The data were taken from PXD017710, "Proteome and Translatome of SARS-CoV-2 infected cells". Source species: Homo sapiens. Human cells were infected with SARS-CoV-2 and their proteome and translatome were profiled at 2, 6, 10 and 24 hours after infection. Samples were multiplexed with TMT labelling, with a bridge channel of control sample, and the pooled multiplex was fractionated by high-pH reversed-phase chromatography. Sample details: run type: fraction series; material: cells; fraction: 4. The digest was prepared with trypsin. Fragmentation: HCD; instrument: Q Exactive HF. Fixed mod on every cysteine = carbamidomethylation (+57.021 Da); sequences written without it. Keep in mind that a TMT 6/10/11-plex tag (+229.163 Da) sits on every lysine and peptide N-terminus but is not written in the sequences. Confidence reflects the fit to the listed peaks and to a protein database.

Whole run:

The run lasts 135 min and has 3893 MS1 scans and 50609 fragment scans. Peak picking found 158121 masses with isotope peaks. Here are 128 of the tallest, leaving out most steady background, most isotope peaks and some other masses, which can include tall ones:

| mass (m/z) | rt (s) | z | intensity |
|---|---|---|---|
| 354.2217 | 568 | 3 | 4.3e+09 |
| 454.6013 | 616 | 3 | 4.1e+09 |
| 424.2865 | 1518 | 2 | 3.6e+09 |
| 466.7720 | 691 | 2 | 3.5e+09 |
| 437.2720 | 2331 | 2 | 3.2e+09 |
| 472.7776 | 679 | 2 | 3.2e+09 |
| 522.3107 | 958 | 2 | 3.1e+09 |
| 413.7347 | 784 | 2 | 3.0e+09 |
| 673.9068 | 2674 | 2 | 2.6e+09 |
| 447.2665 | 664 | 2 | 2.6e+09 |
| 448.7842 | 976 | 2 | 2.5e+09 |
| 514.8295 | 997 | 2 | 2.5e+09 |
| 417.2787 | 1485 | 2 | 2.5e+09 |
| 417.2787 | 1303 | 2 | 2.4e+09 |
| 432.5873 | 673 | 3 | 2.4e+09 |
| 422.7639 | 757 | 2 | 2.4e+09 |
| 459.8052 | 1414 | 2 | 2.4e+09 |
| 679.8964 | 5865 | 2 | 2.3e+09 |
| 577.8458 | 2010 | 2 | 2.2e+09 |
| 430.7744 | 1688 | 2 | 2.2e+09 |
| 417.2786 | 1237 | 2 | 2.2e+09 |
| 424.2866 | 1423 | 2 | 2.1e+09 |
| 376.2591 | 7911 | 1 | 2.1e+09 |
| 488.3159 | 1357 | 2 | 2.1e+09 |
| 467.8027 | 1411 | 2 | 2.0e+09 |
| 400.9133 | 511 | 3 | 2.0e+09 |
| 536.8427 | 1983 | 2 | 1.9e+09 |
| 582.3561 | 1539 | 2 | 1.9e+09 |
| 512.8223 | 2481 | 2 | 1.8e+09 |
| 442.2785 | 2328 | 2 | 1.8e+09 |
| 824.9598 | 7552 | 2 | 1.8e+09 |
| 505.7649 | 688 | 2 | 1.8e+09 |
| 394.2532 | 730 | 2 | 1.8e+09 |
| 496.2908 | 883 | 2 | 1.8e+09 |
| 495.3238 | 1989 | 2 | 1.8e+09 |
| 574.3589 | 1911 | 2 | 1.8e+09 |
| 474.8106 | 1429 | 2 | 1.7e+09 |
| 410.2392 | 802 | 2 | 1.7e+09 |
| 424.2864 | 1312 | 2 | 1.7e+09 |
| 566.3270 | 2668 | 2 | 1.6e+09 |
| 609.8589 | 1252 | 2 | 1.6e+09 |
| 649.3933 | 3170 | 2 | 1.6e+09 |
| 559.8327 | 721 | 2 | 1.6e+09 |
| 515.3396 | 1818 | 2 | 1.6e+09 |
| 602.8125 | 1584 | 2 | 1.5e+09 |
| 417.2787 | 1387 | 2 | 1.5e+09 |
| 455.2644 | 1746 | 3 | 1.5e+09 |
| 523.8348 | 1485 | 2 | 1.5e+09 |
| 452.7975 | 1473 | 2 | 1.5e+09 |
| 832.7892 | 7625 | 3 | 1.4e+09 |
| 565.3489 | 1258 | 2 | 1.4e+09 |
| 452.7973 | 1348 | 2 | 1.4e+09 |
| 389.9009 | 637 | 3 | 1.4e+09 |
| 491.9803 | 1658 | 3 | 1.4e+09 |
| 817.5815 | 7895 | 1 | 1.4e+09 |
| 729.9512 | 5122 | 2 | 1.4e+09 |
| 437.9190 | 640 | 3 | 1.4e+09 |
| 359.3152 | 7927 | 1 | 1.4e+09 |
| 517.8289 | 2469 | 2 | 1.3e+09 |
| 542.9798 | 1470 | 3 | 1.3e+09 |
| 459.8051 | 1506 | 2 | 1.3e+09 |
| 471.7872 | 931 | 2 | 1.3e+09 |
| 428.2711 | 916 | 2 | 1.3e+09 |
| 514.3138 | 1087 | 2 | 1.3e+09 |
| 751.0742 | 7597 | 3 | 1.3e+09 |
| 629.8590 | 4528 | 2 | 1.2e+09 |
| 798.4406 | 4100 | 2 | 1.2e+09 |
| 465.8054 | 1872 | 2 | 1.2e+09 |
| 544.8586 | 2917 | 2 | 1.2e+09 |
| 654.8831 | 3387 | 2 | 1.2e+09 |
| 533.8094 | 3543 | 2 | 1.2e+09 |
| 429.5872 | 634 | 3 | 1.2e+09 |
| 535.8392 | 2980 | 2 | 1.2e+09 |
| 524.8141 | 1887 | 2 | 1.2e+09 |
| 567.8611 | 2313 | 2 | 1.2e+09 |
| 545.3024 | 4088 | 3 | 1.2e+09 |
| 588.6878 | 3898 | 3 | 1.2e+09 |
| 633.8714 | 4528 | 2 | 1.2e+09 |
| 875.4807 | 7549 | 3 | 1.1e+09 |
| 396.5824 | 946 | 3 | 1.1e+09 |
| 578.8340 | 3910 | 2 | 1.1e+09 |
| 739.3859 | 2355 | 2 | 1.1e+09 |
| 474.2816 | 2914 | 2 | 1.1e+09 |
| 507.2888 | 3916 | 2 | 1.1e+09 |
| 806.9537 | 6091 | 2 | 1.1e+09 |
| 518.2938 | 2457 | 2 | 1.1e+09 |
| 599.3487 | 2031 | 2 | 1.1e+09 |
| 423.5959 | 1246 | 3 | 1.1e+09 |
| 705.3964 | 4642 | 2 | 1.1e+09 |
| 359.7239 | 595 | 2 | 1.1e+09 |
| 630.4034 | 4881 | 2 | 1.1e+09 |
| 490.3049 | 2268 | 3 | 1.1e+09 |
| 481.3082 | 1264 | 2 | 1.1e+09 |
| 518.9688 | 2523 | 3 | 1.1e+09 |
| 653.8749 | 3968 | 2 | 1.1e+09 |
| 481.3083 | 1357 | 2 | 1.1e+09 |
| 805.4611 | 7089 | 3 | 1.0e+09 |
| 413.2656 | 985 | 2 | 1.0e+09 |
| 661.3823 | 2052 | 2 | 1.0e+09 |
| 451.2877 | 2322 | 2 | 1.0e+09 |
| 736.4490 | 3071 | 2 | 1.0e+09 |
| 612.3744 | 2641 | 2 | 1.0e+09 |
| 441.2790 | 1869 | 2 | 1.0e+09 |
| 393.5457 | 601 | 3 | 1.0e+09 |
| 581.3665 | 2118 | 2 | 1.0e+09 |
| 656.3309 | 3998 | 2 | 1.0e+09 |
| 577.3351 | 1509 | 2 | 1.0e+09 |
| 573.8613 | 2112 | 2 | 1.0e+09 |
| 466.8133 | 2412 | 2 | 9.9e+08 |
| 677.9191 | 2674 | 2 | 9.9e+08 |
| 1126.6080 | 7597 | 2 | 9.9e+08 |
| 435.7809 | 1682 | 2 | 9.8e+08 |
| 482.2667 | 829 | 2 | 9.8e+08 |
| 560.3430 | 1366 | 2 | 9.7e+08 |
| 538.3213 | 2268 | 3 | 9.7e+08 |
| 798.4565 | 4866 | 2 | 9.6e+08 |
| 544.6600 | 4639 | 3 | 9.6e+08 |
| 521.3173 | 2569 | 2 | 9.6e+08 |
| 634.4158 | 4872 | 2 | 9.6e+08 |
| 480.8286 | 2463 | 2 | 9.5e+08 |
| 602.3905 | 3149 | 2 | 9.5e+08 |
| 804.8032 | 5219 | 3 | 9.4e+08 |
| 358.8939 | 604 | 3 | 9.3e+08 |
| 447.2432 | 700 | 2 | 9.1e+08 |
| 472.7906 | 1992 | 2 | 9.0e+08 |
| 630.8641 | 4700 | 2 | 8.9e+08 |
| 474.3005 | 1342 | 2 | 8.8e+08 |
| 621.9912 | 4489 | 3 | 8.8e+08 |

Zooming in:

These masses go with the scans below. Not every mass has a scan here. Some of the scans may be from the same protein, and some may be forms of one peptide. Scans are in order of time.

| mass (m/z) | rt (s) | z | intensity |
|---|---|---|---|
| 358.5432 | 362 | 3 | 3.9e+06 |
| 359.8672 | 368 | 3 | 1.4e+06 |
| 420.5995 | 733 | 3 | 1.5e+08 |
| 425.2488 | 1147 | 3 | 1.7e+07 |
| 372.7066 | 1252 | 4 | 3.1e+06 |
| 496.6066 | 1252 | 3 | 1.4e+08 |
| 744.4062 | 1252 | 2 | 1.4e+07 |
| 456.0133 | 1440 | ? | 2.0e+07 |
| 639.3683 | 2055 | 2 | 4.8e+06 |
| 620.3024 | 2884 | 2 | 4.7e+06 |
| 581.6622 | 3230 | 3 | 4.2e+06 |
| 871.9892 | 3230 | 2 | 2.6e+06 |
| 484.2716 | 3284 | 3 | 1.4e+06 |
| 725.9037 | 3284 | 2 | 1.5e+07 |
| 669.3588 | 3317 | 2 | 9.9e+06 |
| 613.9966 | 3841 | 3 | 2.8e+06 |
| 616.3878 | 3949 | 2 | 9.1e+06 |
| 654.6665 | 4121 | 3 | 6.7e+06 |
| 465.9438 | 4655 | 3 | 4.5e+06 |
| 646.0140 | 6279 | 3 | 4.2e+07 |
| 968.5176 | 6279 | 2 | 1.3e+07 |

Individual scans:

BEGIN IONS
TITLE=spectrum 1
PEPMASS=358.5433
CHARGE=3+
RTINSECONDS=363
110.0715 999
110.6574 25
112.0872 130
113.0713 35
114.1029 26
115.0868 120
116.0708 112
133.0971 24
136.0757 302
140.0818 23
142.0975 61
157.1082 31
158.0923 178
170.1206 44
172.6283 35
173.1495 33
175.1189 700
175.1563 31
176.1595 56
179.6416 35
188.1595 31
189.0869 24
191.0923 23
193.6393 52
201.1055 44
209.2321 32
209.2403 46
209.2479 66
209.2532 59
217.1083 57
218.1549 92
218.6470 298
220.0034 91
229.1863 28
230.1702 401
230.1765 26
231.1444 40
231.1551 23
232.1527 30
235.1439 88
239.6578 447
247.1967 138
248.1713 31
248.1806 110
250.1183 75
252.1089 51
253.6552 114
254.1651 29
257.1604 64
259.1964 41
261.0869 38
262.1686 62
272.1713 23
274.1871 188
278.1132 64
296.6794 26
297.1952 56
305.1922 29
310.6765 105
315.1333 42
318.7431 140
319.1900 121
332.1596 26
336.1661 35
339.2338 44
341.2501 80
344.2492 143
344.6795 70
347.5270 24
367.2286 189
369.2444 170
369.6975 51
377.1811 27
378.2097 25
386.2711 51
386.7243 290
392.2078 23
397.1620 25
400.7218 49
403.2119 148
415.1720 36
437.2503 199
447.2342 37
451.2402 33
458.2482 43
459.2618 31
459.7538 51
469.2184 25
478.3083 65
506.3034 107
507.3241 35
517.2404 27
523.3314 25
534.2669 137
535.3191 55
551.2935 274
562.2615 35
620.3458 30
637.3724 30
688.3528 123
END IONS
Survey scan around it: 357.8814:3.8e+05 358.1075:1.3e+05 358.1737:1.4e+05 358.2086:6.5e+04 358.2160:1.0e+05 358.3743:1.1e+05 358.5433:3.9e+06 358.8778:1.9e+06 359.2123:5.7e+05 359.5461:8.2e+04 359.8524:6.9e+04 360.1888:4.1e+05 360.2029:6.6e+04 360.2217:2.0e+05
Proposed peptide: RHGGYVR
Chance of being right: 0.40
Close rivals: RHGYGVR (0.25)
Peak identities (best match): 110.0715 (immonium H), 112.0872 (immonium R-NH3), 136.0757 (immonium Y), 157.1082 (y(1)-H2O), 158.0923 (y(1)-NH3), 175.1189 (y(1)), 193.6393 (b(1)²⁺), 230.1702 (cleaved tag), 252.1089 (int. HGG), 253.6552 (b(2)-NH3²⁺), 257.1604 (y(2)-NH3), 262.1686 (b(2)²⁺), 274.1871 (y(2)), 278.1132 (int. GGY), 310.6765 (b(4)-NH3²⁺), 319.1900 (b(4)²⁺), 336.1661 (y(6)-NH3²⁺), 344.6795 (y(6)²⁺), 377.1811 (int. GGYV), 386.2711 (b(1)), 392.2078 (b(5)-NH3²⁺), 400.7218 (b(5)²⁺), 415.1720 (int. HGGY), 437.2503 (y(3)), 506.3034 (b(2)-NH3), 523.3314 (b(2)), 534.2669 (y(5)-NH3), 551.2935 (y(5)), 620.3458 (b(4)-NH3), 637.3724 (b(4)), 688.3528 (y(6))

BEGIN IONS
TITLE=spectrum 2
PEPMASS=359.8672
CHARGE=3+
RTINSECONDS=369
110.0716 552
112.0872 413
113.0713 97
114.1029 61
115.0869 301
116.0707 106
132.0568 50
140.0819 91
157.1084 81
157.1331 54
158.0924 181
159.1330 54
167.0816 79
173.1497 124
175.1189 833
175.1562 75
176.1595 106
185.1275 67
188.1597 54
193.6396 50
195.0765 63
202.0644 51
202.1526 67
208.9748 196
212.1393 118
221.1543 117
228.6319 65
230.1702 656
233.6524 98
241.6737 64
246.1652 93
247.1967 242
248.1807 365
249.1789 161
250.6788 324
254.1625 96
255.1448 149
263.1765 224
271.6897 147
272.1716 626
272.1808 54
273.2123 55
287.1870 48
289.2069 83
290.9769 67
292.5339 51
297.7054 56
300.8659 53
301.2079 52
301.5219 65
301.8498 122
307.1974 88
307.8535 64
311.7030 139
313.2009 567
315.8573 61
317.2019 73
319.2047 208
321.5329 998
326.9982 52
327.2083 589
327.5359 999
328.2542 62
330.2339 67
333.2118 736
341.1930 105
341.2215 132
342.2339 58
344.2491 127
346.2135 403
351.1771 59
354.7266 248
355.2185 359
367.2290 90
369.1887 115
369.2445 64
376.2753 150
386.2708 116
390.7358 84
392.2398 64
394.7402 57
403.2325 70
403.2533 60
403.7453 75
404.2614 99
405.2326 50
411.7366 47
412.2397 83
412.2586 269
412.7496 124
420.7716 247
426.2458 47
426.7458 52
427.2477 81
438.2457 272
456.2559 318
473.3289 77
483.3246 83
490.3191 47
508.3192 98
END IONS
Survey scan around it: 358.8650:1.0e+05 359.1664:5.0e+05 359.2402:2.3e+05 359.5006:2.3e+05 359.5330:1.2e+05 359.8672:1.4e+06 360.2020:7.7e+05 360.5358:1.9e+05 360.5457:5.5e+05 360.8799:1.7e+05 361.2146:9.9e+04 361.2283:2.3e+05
Proposed peptide: unknown

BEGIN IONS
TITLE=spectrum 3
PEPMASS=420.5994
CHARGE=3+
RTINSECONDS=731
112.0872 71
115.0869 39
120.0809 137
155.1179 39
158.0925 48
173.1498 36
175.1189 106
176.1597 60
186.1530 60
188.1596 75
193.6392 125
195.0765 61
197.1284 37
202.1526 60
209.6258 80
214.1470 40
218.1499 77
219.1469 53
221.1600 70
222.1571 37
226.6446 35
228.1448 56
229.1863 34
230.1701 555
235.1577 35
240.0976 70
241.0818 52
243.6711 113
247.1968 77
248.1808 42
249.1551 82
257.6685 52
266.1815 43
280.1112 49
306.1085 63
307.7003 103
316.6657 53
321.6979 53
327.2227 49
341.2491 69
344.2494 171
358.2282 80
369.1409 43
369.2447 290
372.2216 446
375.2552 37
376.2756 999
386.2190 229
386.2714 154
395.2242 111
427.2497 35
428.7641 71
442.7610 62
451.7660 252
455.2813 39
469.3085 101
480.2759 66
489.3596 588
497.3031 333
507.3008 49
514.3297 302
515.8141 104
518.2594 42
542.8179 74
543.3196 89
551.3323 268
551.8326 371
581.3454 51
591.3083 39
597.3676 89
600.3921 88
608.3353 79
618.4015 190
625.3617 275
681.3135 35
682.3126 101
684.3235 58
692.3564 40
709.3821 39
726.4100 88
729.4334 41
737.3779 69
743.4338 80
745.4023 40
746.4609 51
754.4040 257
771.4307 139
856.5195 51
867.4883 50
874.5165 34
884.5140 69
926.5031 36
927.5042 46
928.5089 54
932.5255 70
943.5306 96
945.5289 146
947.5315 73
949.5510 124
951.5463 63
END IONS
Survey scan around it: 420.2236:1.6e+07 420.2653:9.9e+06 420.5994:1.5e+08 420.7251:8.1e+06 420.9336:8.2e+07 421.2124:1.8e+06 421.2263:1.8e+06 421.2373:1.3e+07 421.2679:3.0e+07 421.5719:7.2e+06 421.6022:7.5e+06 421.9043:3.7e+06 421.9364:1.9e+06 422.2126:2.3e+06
Proposed peptide: RGAGAELK
Chance of being right: 0.50
Close rivals: RQGAELK (0.05)
Peak identities (best match): 112.0872 (immonium R-NH3), 193.6392 (b(1)²⁺), 230.1701 (cleaved tag), 249.1551 (b(3)-NH3²⁺), 257.6685 (b(3)²⁺), 321.6979 (b(5)²⁺), 376.2756 (y(1)), 386.2190 (b(6)²⁺), 386.2714 (b(1)), 442.7610 (b(7)²⁺), 489.3596 (y(2)), 497.3031 (b(3)-NH3), 514.3297 (b(3)), 600.3921 (y(3)-H2O), 618.4015 (y(3)), 625.3617 (b(5)-NH3), 729.4334 (y(5)-NH3), 743.4338 (a(6)), 746.4609 (y(5)), 754.4040 (b(6)-NH3), 771.4307 (b(6)), 856.5195 (a(7)), 867.4883 (b(7)-NH3), 874.5165 (y(7)), 884.5140 (b(7))

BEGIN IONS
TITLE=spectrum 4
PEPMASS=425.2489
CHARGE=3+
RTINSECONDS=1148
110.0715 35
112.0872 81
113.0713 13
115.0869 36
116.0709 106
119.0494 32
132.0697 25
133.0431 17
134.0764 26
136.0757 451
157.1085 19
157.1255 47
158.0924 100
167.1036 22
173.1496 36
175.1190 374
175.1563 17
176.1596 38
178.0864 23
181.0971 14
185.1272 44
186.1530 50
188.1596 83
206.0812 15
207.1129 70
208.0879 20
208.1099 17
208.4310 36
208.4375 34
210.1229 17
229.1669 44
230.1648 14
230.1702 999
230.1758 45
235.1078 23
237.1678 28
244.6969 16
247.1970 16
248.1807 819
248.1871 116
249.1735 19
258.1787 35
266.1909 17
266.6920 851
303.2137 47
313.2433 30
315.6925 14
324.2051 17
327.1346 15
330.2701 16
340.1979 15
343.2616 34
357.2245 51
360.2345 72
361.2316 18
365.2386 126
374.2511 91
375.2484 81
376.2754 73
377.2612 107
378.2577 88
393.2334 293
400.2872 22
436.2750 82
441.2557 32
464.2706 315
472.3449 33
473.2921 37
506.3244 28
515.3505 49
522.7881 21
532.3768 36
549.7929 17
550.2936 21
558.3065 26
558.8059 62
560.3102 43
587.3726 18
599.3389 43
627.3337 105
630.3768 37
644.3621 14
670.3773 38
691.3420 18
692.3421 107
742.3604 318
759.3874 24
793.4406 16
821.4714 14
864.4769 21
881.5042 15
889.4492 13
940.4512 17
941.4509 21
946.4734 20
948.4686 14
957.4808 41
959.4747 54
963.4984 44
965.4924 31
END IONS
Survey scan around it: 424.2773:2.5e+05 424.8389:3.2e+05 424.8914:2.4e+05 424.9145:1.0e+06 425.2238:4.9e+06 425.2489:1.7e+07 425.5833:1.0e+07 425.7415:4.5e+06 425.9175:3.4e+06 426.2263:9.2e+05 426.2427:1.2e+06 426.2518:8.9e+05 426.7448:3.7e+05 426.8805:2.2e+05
Proposed peptide: no reliable match

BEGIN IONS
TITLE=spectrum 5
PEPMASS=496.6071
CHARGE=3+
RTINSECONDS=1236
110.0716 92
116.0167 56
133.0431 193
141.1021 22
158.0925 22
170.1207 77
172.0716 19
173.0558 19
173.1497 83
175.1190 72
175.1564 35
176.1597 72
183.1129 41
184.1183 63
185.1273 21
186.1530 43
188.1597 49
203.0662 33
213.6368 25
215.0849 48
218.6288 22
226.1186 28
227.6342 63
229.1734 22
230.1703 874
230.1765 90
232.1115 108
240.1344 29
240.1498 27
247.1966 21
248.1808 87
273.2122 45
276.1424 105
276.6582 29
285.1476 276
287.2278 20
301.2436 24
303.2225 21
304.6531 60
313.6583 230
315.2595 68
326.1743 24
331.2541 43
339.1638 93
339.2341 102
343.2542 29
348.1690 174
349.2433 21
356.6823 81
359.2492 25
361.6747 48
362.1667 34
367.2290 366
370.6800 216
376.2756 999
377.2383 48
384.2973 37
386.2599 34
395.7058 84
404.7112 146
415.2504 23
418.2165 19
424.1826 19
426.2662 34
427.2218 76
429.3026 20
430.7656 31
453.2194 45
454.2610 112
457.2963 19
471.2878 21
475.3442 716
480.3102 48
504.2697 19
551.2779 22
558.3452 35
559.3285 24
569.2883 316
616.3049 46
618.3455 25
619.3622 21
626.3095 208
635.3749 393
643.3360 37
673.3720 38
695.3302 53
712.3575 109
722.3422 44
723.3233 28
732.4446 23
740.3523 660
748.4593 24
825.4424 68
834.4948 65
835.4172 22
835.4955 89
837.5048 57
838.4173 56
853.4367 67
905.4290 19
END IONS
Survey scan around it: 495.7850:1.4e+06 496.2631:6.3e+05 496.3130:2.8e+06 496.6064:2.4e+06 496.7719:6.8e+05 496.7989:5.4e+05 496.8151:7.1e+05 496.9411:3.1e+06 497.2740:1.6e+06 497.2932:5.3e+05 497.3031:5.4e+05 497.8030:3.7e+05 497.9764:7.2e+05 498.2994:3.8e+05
Proposed peptide: HSDGNLCVK
Chance of being right: 0.99
Close rivals: none close
Peak identities: 110.0716 (immonium H), 133.0431 (immonium C(cam)), 172.0716 (int. GN), 173.0558 (int. DG), 184.1183 (b(1)²⁺), 203.0662 (int. SD), 218.6288 (b(2)-H2O²⁺), 227.6342 (b(2)²⁺), 230.1703 (cleaved tag), 276.1424 (b(3)-H2O²⁺), 285.1476 (b(3)²⁺), 304.6531 (b(4)-H2O²⁺), 313.6583 (b(4)²⁺), 339.2341 (a(1)), 359.2492 (y(1)-NH3), 361.6747 (b(5)-H2O²⁺), 362.1667 (b(5)-NH3²⁺), 367.2290 (b(1)), 370.6800 (b(5)²⁺), 376.2756 (y(1)), 418.2165 (b(6)-H2O²⁺), 426.2662 (a(2)), 427.2218 (b(6)²⁺), 454.2610 (b(2)), 475.3442 (y(2)), 551.2779 (b(3)-H2O), 569.2883 (b(3)), 618.3455 (y(3)-NH3), 626.3095 (b(4)), 635.3749 (y(3)), 712.3575 (a(5)), 722.3422 (b(5)-H2O), 723.3233 (b(5)-NH3), 740.3523 (b(5)), 748.4593 (y(4)), 825.4424 (a(6)), 853.4367 (b(6))

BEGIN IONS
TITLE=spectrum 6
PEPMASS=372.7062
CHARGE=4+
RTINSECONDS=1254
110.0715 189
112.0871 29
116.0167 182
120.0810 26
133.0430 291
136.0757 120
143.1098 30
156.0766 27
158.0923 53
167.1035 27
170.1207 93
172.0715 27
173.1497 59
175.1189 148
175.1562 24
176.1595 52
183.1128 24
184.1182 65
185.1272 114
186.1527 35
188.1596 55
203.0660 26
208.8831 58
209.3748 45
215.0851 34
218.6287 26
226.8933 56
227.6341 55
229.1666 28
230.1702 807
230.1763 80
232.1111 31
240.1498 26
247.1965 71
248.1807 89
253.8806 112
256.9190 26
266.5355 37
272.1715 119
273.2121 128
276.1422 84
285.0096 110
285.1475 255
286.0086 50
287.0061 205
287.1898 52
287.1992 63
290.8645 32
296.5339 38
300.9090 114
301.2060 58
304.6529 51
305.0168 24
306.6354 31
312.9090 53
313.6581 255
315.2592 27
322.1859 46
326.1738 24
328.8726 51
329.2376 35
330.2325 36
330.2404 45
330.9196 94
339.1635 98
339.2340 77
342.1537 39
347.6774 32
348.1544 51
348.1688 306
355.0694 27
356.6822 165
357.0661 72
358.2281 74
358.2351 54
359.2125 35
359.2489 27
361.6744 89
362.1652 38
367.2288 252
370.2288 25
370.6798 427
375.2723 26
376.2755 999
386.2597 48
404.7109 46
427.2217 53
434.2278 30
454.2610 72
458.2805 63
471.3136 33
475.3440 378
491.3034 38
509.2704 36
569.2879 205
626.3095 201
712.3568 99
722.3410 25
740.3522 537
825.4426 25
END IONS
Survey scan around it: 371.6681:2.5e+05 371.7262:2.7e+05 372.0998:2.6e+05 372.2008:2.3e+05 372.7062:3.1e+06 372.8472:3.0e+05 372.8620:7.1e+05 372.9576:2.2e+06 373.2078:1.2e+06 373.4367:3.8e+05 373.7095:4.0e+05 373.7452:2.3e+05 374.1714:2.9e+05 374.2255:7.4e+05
The same neutral mass as scan 5, at another charge and at about the same time. The peaks in common include that scan's b(3)²⁺, b(4), b(4)²⁺, b(5), b(5)²⁺, b(6)²⁺, y(1) and y(2).
Proposed peptide: HSDGNLCVK
Chance of being right: 0.99
Close rivals: none close
Peak identities: 110.0715 (immonium H), 133.0430 (immonium C(cam)), 172.0715 (int. GN), 184.1182 (b(1)²⁺), 203.0660 (int. SD), 218.6287 (b(2)-H2O²⁺), 227.6341 (b(2)²⁺), 230.1702 (cleaved tag), 276.1422 (b(3)-H2O²⁺), 285.1475 (b(3)²⁺), 304.6529 (b(4)-H2O²⁺), 313.6581 (b(4)²⁺), 339.2340 (a(1)), 359.2489 (y(1)-NH3), 361.6744 (b(5)-H2O²⁺), 362.1652 (b(5)-NH3²⁺), 367.2288 (b(1)), 370.6798 (b(5)²⁺), 376.2755 (y(1)), 427.2217 (b(6)²⁺), 454.2610 (b(2)), 475.3440 (y(2)), 509.2704 (y(7)-NH3²⁺), 569.2879 (b(3)), 626.3095 (b(4)), 712.3568 (a(5)), 722.3410 (b(5)-H2O), 740.3522 (b(5))

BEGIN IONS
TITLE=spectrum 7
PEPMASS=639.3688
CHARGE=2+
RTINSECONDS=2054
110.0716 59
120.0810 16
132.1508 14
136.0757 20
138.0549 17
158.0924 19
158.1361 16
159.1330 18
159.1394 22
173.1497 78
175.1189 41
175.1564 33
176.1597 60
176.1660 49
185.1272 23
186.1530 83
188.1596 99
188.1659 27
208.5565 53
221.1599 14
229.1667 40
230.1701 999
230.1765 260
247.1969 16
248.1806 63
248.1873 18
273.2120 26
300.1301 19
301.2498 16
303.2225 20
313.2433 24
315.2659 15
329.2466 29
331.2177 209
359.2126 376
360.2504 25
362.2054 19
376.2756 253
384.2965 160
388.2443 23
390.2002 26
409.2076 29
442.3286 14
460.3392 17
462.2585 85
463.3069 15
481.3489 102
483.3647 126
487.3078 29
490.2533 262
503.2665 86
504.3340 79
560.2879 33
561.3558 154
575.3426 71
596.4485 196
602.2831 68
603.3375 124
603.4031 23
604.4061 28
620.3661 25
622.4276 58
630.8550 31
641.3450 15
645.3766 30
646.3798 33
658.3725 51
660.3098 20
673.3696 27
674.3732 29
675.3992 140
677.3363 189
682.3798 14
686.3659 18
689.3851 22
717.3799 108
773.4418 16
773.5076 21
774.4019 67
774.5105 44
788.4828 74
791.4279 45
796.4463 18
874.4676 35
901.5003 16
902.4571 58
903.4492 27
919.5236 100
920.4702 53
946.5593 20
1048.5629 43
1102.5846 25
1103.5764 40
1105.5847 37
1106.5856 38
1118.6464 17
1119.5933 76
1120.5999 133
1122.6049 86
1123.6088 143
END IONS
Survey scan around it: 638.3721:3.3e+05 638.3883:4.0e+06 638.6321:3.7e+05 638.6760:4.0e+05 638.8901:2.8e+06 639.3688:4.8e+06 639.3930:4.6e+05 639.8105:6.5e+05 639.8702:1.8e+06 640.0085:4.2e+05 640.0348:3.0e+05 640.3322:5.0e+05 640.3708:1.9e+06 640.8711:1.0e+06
Proposed peptide: EMLNGQK
Chance of being right: 0.99
Close rivals: none close
Peak identities: 230.1701 (cleaved tag), 300.1301 (int. NGQ), 331.2177 (a(1)), 359.2126 (b(1)), 376.2756 (y(1)), 462.2585 (a(2)), 487.3078 (y(2)-NH3), 490.2533 (b(2)), 504.3340 (y(2)), 561.3558 (y(3)), 575.3426 (a(3)), 603.3375 (b(3)), 630.8550 (p-NH3²⁺), 658.3725 (y(4)-NH3), 675.3992 (y(4)), 689.3851 (a(4)), 717.3799 (b(4)), 774.4019 (b(5)), 788.4828 (y(5)), 874.4676 (a(6)), 902.4571 (b(6)), 919.5236 (y(6))

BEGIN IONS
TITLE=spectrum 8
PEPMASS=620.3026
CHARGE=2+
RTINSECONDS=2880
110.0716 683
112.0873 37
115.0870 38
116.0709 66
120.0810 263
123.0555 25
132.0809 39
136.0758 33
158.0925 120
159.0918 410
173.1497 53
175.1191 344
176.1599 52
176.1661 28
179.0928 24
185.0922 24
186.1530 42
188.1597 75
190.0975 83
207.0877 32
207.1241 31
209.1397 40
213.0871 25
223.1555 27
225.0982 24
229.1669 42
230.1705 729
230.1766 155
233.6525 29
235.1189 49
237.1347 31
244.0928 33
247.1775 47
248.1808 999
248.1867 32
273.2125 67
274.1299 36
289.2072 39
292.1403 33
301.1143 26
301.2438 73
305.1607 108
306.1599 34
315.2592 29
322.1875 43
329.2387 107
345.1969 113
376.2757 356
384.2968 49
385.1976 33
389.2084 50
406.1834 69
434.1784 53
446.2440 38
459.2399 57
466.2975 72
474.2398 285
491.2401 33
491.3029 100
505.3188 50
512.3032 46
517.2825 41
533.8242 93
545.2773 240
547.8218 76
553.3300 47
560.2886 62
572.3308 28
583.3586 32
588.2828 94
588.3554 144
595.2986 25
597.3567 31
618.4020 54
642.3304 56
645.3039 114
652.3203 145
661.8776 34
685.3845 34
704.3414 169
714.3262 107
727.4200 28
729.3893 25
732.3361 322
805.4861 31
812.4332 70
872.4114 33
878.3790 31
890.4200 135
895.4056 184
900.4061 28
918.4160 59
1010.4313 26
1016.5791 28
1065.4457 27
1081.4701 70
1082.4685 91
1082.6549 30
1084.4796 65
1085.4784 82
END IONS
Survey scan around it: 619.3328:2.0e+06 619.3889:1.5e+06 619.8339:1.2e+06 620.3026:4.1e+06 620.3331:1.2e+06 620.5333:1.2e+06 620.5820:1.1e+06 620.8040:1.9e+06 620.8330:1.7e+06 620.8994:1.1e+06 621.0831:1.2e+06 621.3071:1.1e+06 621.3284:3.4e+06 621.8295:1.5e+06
Proposed peptide: DNEGSWFR
Chance of being right: 0.99
Close rivals: none close
Peak identities: 112.0873 (immonium R-NH3), 120.0810 (immonium F), 158.0925 (y(1)-NH3), 159.0918 (immonium W), 175.1191 (y(1)), 230.1705 (cleaved tag), 301.1143 (int. NEG), 305.1607 (y(2)-NH3), 322.1875 (y(2)), 345.1969 (b(1)), 459.2399 (b(2)), 491.2401 (y(3)-NH3), 560.2886 (a(3)), 588.2828 (b(3)), 595.2986 (y(4)), 645.3039 (b(4)), 652.3203 (y(5)), 704.3414 (a(5)), 714.3262 (b(5)-H2O), 732.3361 (b(5)), 878.3790 (y(7)-NH3), 890.4200 (a(6)), 895.4056 (y(7)), 900.4061 (b(6)-H2O), 918.4160 (b(6))

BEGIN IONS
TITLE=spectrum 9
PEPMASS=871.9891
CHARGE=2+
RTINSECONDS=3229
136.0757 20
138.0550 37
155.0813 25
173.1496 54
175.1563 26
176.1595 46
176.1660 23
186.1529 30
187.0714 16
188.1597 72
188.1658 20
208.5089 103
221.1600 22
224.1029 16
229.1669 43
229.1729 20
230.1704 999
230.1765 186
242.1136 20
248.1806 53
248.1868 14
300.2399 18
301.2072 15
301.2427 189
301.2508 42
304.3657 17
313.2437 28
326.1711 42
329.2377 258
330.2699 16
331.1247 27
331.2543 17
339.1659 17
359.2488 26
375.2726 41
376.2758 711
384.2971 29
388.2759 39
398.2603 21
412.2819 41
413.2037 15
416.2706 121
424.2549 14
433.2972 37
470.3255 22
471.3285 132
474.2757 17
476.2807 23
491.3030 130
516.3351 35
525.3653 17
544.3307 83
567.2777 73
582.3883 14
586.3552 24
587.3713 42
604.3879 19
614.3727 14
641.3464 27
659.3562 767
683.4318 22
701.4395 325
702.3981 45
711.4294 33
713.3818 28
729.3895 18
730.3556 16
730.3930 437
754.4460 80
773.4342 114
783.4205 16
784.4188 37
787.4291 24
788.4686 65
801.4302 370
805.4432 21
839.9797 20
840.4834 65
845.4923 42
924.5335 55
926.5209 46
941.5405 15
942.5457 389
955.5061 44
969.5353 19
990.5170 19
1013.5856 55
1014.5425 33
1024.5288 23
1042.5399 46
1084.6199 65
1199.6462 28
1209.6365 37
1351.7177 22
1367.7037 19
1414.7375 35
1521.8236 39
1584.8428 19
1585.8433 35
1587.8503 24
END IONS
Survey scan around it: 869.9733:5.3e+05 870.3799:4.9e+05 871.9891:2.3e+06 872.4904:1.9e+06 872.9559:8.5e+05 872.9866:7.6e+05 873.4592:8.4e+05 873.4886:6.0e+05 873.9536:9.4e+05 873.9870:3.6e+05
Proposed peptide: VSQDAAPGSPLDK
Chance of being right: 0.99
Close rivals: none close
Peak identities: 155.0813 (int. PG), 187.0714 (int. DA), 224.1029 (int. PGS-H2O), 230.1704 (cleaved tag), 242.1136 (int. PGS), 301.2427 (a(1)), 326.1711 (int. PLD), 329.2377 (b(1)), 331.1247 (int. SQD), 339.1659 (int. PGSP), 359.2488 (y(1)-NH3), 376.2758 (y(1)), 388.2759 (a(2)), 398.2603 (b(2)-H2O), 413.2037 (int. SPLD), 416.2706 (b(2)), 474.2757 (y(2)-NH3), 491.3030 (y(2)), 516.3351 (a(3)), 544.3307 (b(3)), 567.2777 (int. PGSPLD), 604.3879 (y(3)), 641.3464 (b(4)-H2O), 659.3562 (b(4)), 683.4318 (y(4)-H2O), 701.4395 (y(4)), 702.3981 (a(5)), 730.3930 (b(5)), 773.4342 (a(6)), 783.4205 (b(6)-H2O), 788.4686 (y(5)), 801.4302 (b(6)), 845.4923 (y(6)), 924.5335 (y(7)-H2O), 942.5457 (y(7)), 955.5061 (b(8)), 1013.5856 (y(8)), 1014.5425 (a(9)), 1024.5288 (b(9)-H2O), 1042.5399 (b(9)), 1084.6199 (y(9)), 1199.6462 (y(10)), 1367.7037 (b(12)), 1414.7375 (y(12))

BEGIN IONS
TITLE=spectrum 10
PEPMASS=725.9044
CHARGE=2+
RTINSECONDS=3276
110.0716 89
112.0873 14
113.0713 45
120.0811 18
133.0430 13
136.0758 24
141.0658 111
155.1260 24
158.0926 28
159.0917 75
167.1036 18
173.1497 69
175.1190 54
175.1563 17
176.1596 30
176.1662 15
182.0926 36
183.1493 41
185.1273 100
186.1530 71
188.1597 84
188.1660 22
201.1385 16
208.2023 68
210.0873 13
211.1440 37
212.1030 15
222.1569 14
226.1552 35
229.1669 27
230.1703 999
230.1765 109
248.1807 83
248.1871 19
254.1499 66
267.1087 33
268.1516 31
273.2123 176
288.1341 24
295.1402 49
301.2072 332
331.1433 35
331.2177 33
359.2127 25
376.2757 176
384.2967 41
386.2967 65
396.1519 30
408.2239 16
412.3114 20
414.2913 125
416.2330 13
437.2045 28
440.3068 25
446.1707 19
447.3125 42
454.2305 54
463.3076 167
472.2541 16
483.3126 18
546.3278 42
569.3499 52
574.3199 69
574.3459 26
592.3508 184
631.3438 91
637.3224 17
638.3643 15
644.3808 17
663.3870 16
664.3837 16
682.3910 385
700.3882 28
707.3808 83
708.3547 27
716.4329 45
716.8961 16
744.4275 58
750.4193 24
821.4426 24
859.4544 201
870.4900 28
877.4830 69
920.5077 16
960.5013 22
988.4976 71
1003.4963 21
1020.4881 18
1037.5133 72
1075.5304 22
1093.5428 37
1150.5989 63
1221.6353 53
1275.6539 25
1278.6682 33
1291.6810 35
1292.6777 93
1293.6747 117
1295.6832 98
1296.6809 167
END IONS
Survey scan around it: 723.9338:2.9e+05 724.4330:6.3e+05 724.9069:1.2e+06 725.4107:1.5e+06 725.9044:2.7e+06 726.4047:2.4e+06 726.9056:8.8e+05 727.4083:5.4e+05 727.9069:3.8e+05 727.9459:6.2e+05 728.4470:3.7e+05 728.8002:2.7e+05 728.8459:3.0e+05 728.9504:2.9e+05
Proposed peptide: ALCGLDESK
Chance of being right: 0.99
Close rivals: none close
Peak identities: 133.0430 (immonium C(cam)), 230.1703 (cleaved tag), 273.2123 (a(1)), 301.2072 (b(1)), 331.1433 (int. LCG), 376.2757 (y(1)), 386.2967 (a(2)), 414.2913 (b(2)), 446.1707 (int. CGLD), 463.3076 (y(2)), 546.3278 (a(3)), 574.3199 (b(3)), 592.3508 (y(3)), 631.3438 (b(4)), 707.3808 (y(4)), 716.4329 (a(5)), 716.8961 (p-H2O²⁺), 744.4275 (b(5)), 859.4544 (b(6)), 877.4830 (y(6)), 960.5013 (a(7)), 988.4976 (b(7)), 1020.4881 (y(7)-NH3), 1037.5133 (y(7)), 1075.5304 (b(8)), 1150.5989 (y(8))

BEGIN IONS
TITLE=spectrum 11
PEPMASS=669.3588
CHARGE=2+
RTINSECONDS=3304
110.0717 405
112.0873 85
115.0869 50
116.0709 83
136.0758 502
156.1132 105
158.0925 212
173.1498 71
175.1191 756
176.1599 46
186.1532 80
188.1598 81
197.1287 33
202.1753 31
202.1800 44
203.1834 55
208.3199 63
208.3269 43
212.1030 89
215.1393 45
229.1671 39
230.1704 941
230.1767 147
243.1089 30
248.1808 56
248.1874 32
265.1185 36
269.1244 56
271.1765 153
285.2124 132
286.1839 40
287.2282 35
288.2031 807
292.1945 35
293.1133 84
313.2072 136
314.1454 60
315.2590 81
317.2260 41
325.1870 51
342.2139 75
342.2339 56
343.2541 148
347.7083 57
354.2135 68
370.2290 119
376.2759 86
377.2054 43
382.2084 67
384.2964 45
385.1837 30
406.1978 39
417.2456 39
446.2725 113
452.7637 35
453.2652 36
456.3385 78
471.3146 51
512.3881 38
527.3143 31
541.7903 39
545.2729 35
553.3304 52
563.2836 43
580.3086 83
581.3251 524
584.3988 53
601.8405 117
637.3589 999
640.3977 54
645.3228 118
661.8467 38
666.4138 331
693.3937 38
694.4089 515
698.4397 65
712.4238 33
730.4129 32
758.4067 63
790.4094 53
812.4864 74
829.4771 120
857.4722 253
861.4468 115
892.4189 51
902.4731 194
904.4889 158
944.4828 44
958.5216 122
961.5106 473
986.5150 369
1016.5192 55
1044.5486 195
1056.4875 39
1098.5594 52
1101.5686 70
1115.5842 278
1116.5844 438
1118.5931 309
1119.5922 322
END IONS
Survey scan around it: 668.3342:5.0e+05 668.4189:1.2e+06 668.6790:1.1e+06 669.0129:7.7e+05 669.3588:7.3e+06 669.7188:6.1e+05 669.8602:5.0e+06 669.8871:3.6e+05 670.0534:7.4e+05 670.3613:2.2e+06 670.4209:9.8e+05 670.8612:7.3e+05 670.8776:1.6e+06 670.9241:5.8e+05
Proposed peptide: M[+15.9949]GPNIYELR
Chance of being right: 0.99
Close rivals: none close
Peak identities: 112.0873 (immonium R-NH3), 136.0758 (immonium Y), 158.0925 (y(1)-NH3), 175.1191 (y(1)), 230.1704 (cleaved tag), 269.1244 (int. GPN), 271.1765 (y(2)-NH3), 288.2031 (y(2)), 325.1870 (int. PNI), 370.2290 (b(2)-CH4SO), 377.2054 (b(1)), 382.2084 (int. GPNI), 406.1978 (int. IYE), 417.2456 (y(3)), 563.2836 (y(4)-NH3), 580.3086 (y(4)), 581.3251 (b(4)-CH4SO), 637.3589 (p-CH4SO²⁺), 645.3228 (b(4)), 693.3937 (y(5)), 694.4089 (b(5)-CH4SO), 730.4129 (a(5)), 758.4067 (b(5)), 790.4094 (y(6)-NH3), 857.4722 (b(6)-CH4SO), 904.4889 (y(7)), 944.4828 (y(8)-NH3), 961.5106 (y(8)), 986.5150 (b(7)-CH4SO)

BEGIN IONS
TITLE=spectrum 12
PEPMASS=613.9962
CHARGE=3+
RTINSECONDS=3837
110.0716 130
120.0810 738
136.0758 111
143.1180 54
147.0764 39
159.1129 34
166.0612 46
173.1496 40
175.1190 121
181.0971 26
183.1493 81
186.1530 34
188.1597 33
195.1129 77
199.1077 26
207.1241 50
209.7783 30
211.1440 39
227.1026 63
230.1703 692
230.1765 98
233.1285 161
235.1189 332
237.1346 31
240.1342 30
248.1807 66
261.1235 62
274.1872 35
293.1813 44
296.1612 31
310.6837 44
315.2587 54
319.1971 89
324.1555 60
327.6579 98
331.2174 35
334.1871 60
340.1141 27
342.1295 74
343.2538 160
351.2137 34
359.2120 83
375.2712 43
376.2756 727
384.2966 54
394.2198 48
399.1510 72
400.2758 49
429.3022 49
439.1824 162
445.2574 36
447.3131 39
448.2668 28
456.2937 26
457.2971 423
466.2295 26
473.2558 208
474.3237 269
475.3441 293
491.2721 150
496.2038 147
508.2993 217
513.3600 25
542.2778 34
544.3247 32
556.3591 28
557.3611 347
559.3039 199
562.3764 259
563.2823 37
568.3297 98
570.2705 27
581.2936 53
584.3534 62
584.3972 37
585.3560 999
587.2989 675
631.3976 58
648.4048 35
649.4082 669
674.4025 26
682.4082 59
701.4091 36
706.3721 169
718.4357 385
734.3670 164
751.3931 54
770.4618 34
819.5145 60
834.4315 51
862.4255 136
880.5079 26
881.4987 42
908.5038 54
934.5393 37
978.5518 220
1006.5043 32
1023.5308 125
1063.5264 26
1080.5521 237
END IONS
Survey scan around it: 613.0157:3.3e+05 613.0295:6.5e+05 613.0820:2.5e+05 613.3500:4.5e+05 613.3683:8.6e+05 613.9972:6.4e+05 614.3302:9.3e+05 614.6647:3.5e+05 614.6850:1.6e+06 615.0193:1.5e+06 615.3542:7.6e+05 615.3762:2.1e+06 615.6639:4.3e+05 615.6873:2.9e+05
Proposed peptide: ENNFQPYPLPHVR
Chance of being right: 0.99
Close rivals: none close
Peak identities: 110.0716 (immonium H), 120.0810 (immonium F), 136.0758 (immonium Y), 175.1190 (y(1)), 230.1703 (cleaved tag), 274.1872 (y(2)), 331.2174 (a(1)), 334.1871 (int. PHV), 359.2120 (b(1)), 394.2198 (y(3)-NH3), 445.2574 (a(2)), 473.2558 (b(2)), 491.2721 (y(4)-NH3), 508.2993 (y(4)), 544.3247 (int. PLPHV), 559.3039 (a(3)), 570.2705 (b(3)-NH3), 587.2989 (b(3)), 701.4091 (y(6)-NH3), 706.3721 (a(4)), 718.4357 (y(6)), 734.3670 (b(4)), 834.4315 (a(5)), 862.4255 (b(5)), 881.4987 (y(7)), 978.5518 (y(8))
Likely also present: LNQPPEDGISSVK/3 at m/z 614.69, with 376.2756 (y(1)), 457.2971 (b(2)), 475.3441 (y(2)), 562.3764 (y(3)), 585.3560 (b(3)), 649.4082 (y(4)), 682.4082 (b(4)), 819.5145 (y(6)), 908.5038 (b(6)), 934.5393 (y(7)), 1023.5308 (b(7)), 1080.5521 (b(8))

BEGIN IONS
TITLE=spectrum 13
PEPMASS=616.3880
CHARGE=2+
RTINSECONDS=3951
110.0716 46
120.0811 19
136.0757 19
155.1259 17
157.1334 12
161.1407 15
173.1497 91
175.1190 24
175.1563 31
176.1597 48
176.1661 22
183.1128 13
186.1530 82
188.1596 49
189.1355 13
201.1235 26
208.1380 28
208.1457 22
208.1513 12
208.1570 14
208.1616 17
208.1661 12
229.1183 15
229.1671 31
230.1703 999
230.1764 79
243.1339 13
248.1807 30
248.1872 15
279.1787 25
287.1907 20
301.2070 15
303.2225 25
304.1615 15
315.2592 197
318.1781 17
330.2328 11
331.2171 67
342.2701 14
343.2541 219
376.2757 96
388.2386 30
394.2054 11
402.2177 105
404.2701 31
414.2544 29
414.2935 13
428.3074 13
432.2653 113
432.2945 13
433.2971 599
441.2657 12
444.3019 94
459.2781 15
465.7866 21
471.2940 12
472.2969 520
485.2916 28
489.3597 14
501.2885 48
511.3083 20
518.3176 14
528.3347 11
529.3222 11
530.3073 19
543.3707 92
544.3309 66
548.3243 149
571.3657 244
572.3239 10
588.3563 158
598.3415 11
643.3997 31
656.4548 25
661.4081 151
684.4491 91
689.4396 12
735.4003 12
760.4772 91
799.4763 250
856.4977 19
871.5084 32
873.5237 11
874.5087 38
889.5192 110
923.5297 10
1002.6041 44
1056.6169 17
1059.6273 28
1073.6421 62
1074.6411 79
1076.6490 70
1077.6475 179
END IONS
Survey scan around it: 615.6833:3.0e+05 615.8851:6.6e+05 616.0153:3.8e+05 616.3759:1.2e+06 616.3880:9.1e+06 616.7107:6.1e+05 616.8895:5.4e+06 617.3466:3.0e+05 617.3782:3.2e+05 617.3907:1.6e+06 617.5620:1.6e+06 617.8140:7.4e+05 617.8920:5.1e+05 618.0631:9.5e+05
Proposed peptide: IEVIDGK
Chance of being right: 0.95
Close rivals: LEVLDGK (0.05)
Peak identities (best match): 201.1235 (int. EV-CO), 229.1183 (int. EV), 230.1703 (cleaved tag), 315.2592 (a(1)), 343.2541 (b(1)), 376.2757 (y(1)), 433.2971 (y(2)), 444.3019 (a(2)), 472.2969 (b(2)), 543.3707 (a(3)), 548.3243 (y(3)), 571.3657 (b(3)), 643.3997 (y(4)-H2O), 656.4548 (a(4)), 661.4081 (y(4)), 684.4491 (b(4)), 760.4772 (y(5)), 799.4763 (b(5)), 856.4977 (b(6)), 871.5084 (y(6)-H2O), 889.5192 (y(6))

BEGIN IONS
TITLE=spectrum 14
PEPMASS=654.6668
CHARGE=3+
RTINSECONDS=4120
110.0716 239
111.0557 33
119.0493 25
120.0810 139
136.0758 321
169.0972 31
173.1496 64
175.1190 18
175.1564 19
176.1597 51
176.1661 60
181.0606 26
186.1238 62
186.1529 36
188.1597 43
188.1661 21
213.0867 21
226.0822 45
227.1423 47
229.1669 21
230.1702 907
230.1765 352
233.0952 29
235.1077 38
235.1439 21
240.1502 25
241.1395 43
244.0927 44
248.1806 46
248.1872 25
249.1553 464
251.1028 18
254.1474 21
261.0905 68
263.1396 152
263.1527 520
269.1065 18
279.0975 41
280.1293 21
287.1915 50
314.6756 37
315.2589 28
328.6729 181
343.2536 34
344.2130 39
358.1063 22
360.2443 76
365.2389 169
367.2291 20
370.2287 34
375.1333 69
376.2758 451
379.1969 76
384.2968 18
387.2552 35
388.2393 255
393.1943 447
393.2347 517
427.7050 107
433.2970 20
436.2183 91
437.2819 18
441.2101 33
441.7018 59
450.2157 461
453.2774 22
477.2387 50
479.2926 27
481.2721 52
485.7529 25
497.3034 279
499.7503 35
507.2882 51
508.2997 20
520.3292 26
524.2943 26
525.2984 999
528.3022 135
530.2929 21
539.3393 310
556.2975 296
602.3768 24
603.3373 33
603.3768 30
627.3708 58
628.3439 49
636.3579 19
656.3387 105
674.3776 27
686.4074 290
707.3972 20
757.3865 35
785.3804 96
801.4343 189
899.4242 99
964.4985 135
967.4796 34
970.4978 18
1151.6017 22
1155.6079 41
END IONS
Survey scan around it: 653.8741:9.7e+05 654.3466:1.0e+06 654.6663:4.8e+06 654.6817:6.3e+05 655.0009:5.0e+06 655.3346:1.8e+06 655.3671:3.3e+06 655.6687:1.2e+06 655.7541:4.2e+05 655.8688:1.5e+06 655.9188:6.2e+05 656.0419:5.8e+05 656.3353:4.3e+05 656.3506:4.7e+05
Proposed peptide: GTHMENVYDFYK
Chance of being right: 0.99
Close rivals: none close
Peak identities: 110.0716 (immonium H), 120.0810 (immonium F), 136.0758 (immonium Y), 226.0822 (int. EN-H2O), 230.1702 (cleaved tag), 233.0952 (int. ME-CO), 235.1439 (int. VY-CO), 244.0927 (int. EN), 251.1028 (int. YD-CO), 254.1474 (b(3)-H2O²⁺), 261.0905 (int. ME), 263.1396 (int. VY), 263.1527 (b(3)²⁺), 269.1065 (int. HM), 279.0975 (int. YD), 287.1915 (b(1)), 328.6729 (b(4)²⁺), 360.2443 (a(2)), 370.2287 (b(2)-H2O), 375.1333 (int. MEN), 376.2758 (y(1)), 388.2393 (b(2)), 393.1943 (b(5)²⁺), 441.2101 (b(6)-H2O²⁺), 441.7018 (b(6)-NH3²⁺), 450.2157 (b(6)²⁺), 497.3034 (a(3)), 499.7503 (b(7)²⁺), 507.2882 (b(3)-H2O), 525.2984 (b(3)), 539.3393 (y(2)), 628.3439 (a(4)), 656.3387 (b(4)), 686.4074 (y(3)), 757.3865 (a(5)), 785.3804 (b(5)), 801.4343 (y(4)), 899.4242 (b(6)), 964.4985 (y(5))

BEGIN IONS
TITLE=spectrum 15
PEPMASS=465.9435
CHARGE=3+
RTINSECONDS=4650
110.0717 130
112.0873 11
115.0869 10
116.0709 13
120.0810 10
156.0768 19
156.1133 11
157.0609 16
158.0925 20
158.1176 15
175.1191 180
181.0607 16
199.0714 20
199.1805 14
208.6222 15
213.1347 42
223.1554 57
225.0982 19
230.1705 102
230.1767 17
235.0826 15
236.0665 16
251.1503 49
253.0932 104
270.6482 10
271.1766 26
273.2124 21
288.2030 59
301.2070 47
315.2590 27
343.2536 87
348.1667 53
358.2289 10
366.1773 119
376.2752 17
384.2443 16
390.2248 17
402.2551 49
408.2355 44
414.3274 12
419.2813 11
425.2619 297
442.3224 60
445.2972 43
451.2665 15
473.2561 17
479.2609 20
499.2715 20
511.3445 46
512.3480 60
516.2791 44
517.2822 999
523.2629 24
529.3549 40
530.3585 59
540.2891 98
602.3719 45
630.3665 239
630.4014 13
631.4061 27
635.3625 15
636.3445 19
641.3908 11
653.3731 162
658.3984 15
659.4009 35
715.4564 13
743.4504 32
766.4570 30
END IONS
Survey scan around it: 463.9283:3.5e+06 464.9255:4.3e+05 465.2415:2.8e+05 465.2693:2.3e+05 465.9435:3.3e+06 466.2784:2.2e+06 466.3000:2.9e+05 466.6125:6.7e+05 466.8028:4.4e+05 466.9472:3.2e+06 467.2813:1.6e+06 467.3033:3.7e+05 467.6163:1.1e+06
Proposed peptide: ATDLILDHIR
Chance of being right: 0.99
Close rivals: none close
Peak identities: 110.0717 (immonium H), 112.0873 (immonium R-NH3), 158.0925 (y(1)-NH3), 175.1191 (y(1)), 213.1347 (y(3)²⁺), 223.1554 (int. HI-CO), 225.0982 (int. DH-CO), 230.1705 (cleaved tag), 251.1503 (int. HI), 253.0932 (int. DH), 270.6482 (y(4)²⁺), 271.1766 (y(2)-NH3), 273.2124 (a(1)), 288.2030 (y(2)), 301.2070 (b(1)), 366.1773 (int. LDH), 384.2443 (b(2)-H2O), 402.2551 (b(2)), 408.2355 (y(3)-NH3), 425.2619 (y(3)), 479.2609 (int. ILDH), 499.2715 (b(3)-H2O), 517.2822 (b(3)), 523.2629 (y(4)-NH3), 540.2891 (y(4)), 602.3719 (a(4)), 630.3665 (b(4)), 635.3625 (y(5)-H2O), 636.3445 (y(5)-NH3), 653.3731 (y(5)), 715.4564 (a(5)), 743.4504 (b(5)), 766.4570 (y(6))

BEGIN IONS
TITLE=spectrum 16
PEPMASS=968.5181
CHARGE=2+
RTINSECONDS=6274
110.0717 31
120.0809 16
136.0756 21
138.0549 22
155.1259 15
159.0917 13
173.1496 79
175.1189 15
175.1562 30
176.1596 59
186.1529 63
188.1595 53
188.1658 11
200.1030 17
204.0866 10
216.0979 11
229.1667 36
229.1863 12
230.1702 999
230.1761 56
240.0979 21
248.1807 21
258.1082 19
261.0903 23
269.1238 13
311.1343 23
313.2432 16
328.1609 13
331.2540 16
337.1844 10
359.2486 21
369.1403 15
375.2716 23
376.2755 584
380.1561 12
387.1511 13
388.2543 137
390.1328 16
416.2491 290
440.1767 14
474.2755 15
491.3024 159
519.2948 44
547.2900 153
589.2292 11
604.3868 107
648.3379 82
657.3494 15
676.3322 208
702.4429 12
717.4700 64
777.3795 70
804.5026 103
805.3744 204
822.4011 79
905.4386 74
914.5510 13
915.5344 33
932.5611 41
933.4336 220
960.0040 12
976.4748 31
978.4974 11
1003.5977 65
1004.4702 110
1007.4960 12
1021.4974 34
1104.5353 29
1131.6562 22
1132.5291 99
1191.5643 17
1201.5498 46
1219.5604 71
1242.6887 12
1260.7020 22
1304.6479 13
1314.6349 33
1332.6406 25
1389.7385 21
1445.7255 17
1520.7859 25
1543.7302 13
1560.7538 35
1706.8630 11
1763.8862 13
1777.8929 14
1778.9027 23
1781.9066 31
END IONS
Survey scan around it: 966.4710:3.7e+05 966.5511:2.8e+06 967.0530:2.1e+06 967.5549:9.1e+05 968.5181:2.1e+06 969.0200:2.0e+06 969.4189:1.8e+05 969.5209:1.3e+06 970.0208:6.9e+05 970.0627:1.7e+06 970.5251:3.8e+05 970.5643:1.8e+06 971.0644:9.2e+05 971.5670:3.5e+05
Proposed peptide: WMEEQAQSLIDK
Chance of being right: 0.99
Close rivals: none close
Peak identities: 159.0917 (immonium W), 200.1030 (int. QA), 216.0979 (int. QS), 230.1702 (cleaved tag), 240.0979 (int. EQ-H2O), 258.1082 (int. EQ), 261.0903 (int. ME), 328.1609 (int. QAQ), 359.2486 (y(1)-NH3), 369.1403 (int. EEQ-H2O), 376.2755 (y(1)), 387.1511 (int. EEQ), 388.2543 (a(1)), 390.1328 (int. MEE), 416.2491 (b(1)), 474.2755 (y(2)-NH3), 491.3024 (y(2)), 519.2948 (a(2)), 547.2900 (b(2)), 604.3868 (y(3)), 648.3379 (a(3)), 676.3322 (b(3)), 717.4700 (y(4)), 777.3795 (a(4)), 804.5026 (y(5)), 805.3744 (b(4)), 905.4386 (a(5)), 914.5510 (y(6)-H2O), 915.5344 (y(6)-NH3), 932.5611 (y(6)), 933.4336 (b(5)), 960.0040 (p-NH3²⁺), 976.4748 (a(6)), 1003.5977 (y(7)), 1004.4702 (b(6)), 1104.5353 (a(7)), 1131.6562 (y(8)), 1132.5291 (b(7)), 1191.5643 (a(8)), 1201.5498 (b(8)-H2O), 1219.5604 (b(8)), 1242.6887 (y(9)-H2O), 1260.7020 (y(9)), 1304.6479 (a(9)), 1314.6349 (b(9)-H2O), 1332.6406 (b(9)), 1389.7385 (y(10)), 1445.7255 (b(10)), 1520.7859 (y(11)), 1543.7302 (b(11)-NH3), 1560.7538 (b(11))

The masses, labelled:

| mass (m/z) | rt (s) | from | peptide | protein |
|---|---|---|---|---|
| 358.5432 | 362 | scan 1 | RHGGYVR (only a guess) | - |
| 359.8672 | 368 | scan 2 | unlabelled | - |
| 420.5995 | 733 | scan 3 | RGAGAELK (uncertain) | - |
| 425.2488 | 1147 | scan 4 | unlabelled | - |
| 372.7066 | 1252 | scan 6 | HSDGNLCVK | SRP9 |
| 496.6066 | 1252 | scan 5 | HSDGNLCVK | SRP9 |
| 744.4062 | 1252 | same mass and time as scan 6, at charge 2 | HSDGNLCVK | SRP9 |
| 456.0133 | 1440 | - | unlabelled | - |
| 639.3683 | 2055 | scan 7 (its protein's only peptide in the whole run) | EMLNGQK | GPD1L (rests on one peptide) |
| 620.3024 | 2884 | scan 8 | DNEGSWFR | NIPSNAP1 |
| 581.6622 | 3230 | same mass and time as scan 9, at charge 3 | VSQDAAPGSPLDK | HMGCS2 |
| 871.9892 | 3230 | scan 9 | VSQDAAPGSPLDK | HMGCS2 |
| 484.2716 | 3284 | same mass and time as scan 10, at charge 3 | ALCGLDESK | LONP1 |
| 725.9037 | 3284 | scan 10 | ALCGLDESK | LONP1 |
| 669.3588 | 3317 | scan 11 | M[+15.9949]GPNIYELR | NIPSNAP1 |
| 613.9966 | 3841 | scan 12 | ENNFQPYPLPHVR | CLK3 |
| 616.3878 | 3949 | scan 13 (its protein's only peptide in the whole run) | IEVIDGK | GTF2E2 (or a close relative) (rests on one peptide) |
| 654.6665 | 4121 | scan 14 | GTHMENVYDFYK | HMGCS2 |
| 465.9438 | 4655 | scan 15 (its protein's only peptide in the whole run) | ATDLILDHIR | PTRH1 (rests on one peptide) |
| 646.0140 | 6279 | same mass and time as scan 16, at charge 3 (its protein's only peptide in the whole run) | WMEEQAQSLIDK | SNRPC (rests on one peptide) |
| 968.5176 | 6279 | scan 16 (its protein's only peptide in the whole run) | WMEEQAQSLIDK | SNRPC (rests on one peptide) |

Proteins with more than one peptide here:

- Scans 8 and 11: 2 peptides of Protein NipSnap homolog 1 (NIPSNAP1, Q9BPW8). These scans cover residues 38-45 and 180-188 of its 284 residues.
- Scans 9 and 14: 2 peptides of Hydroxymethylglutaryl-CoA synthase, mitochondrial (HMGCS2, P54868). These scans cover residues 232-243 and 425-437 of its 508 residues.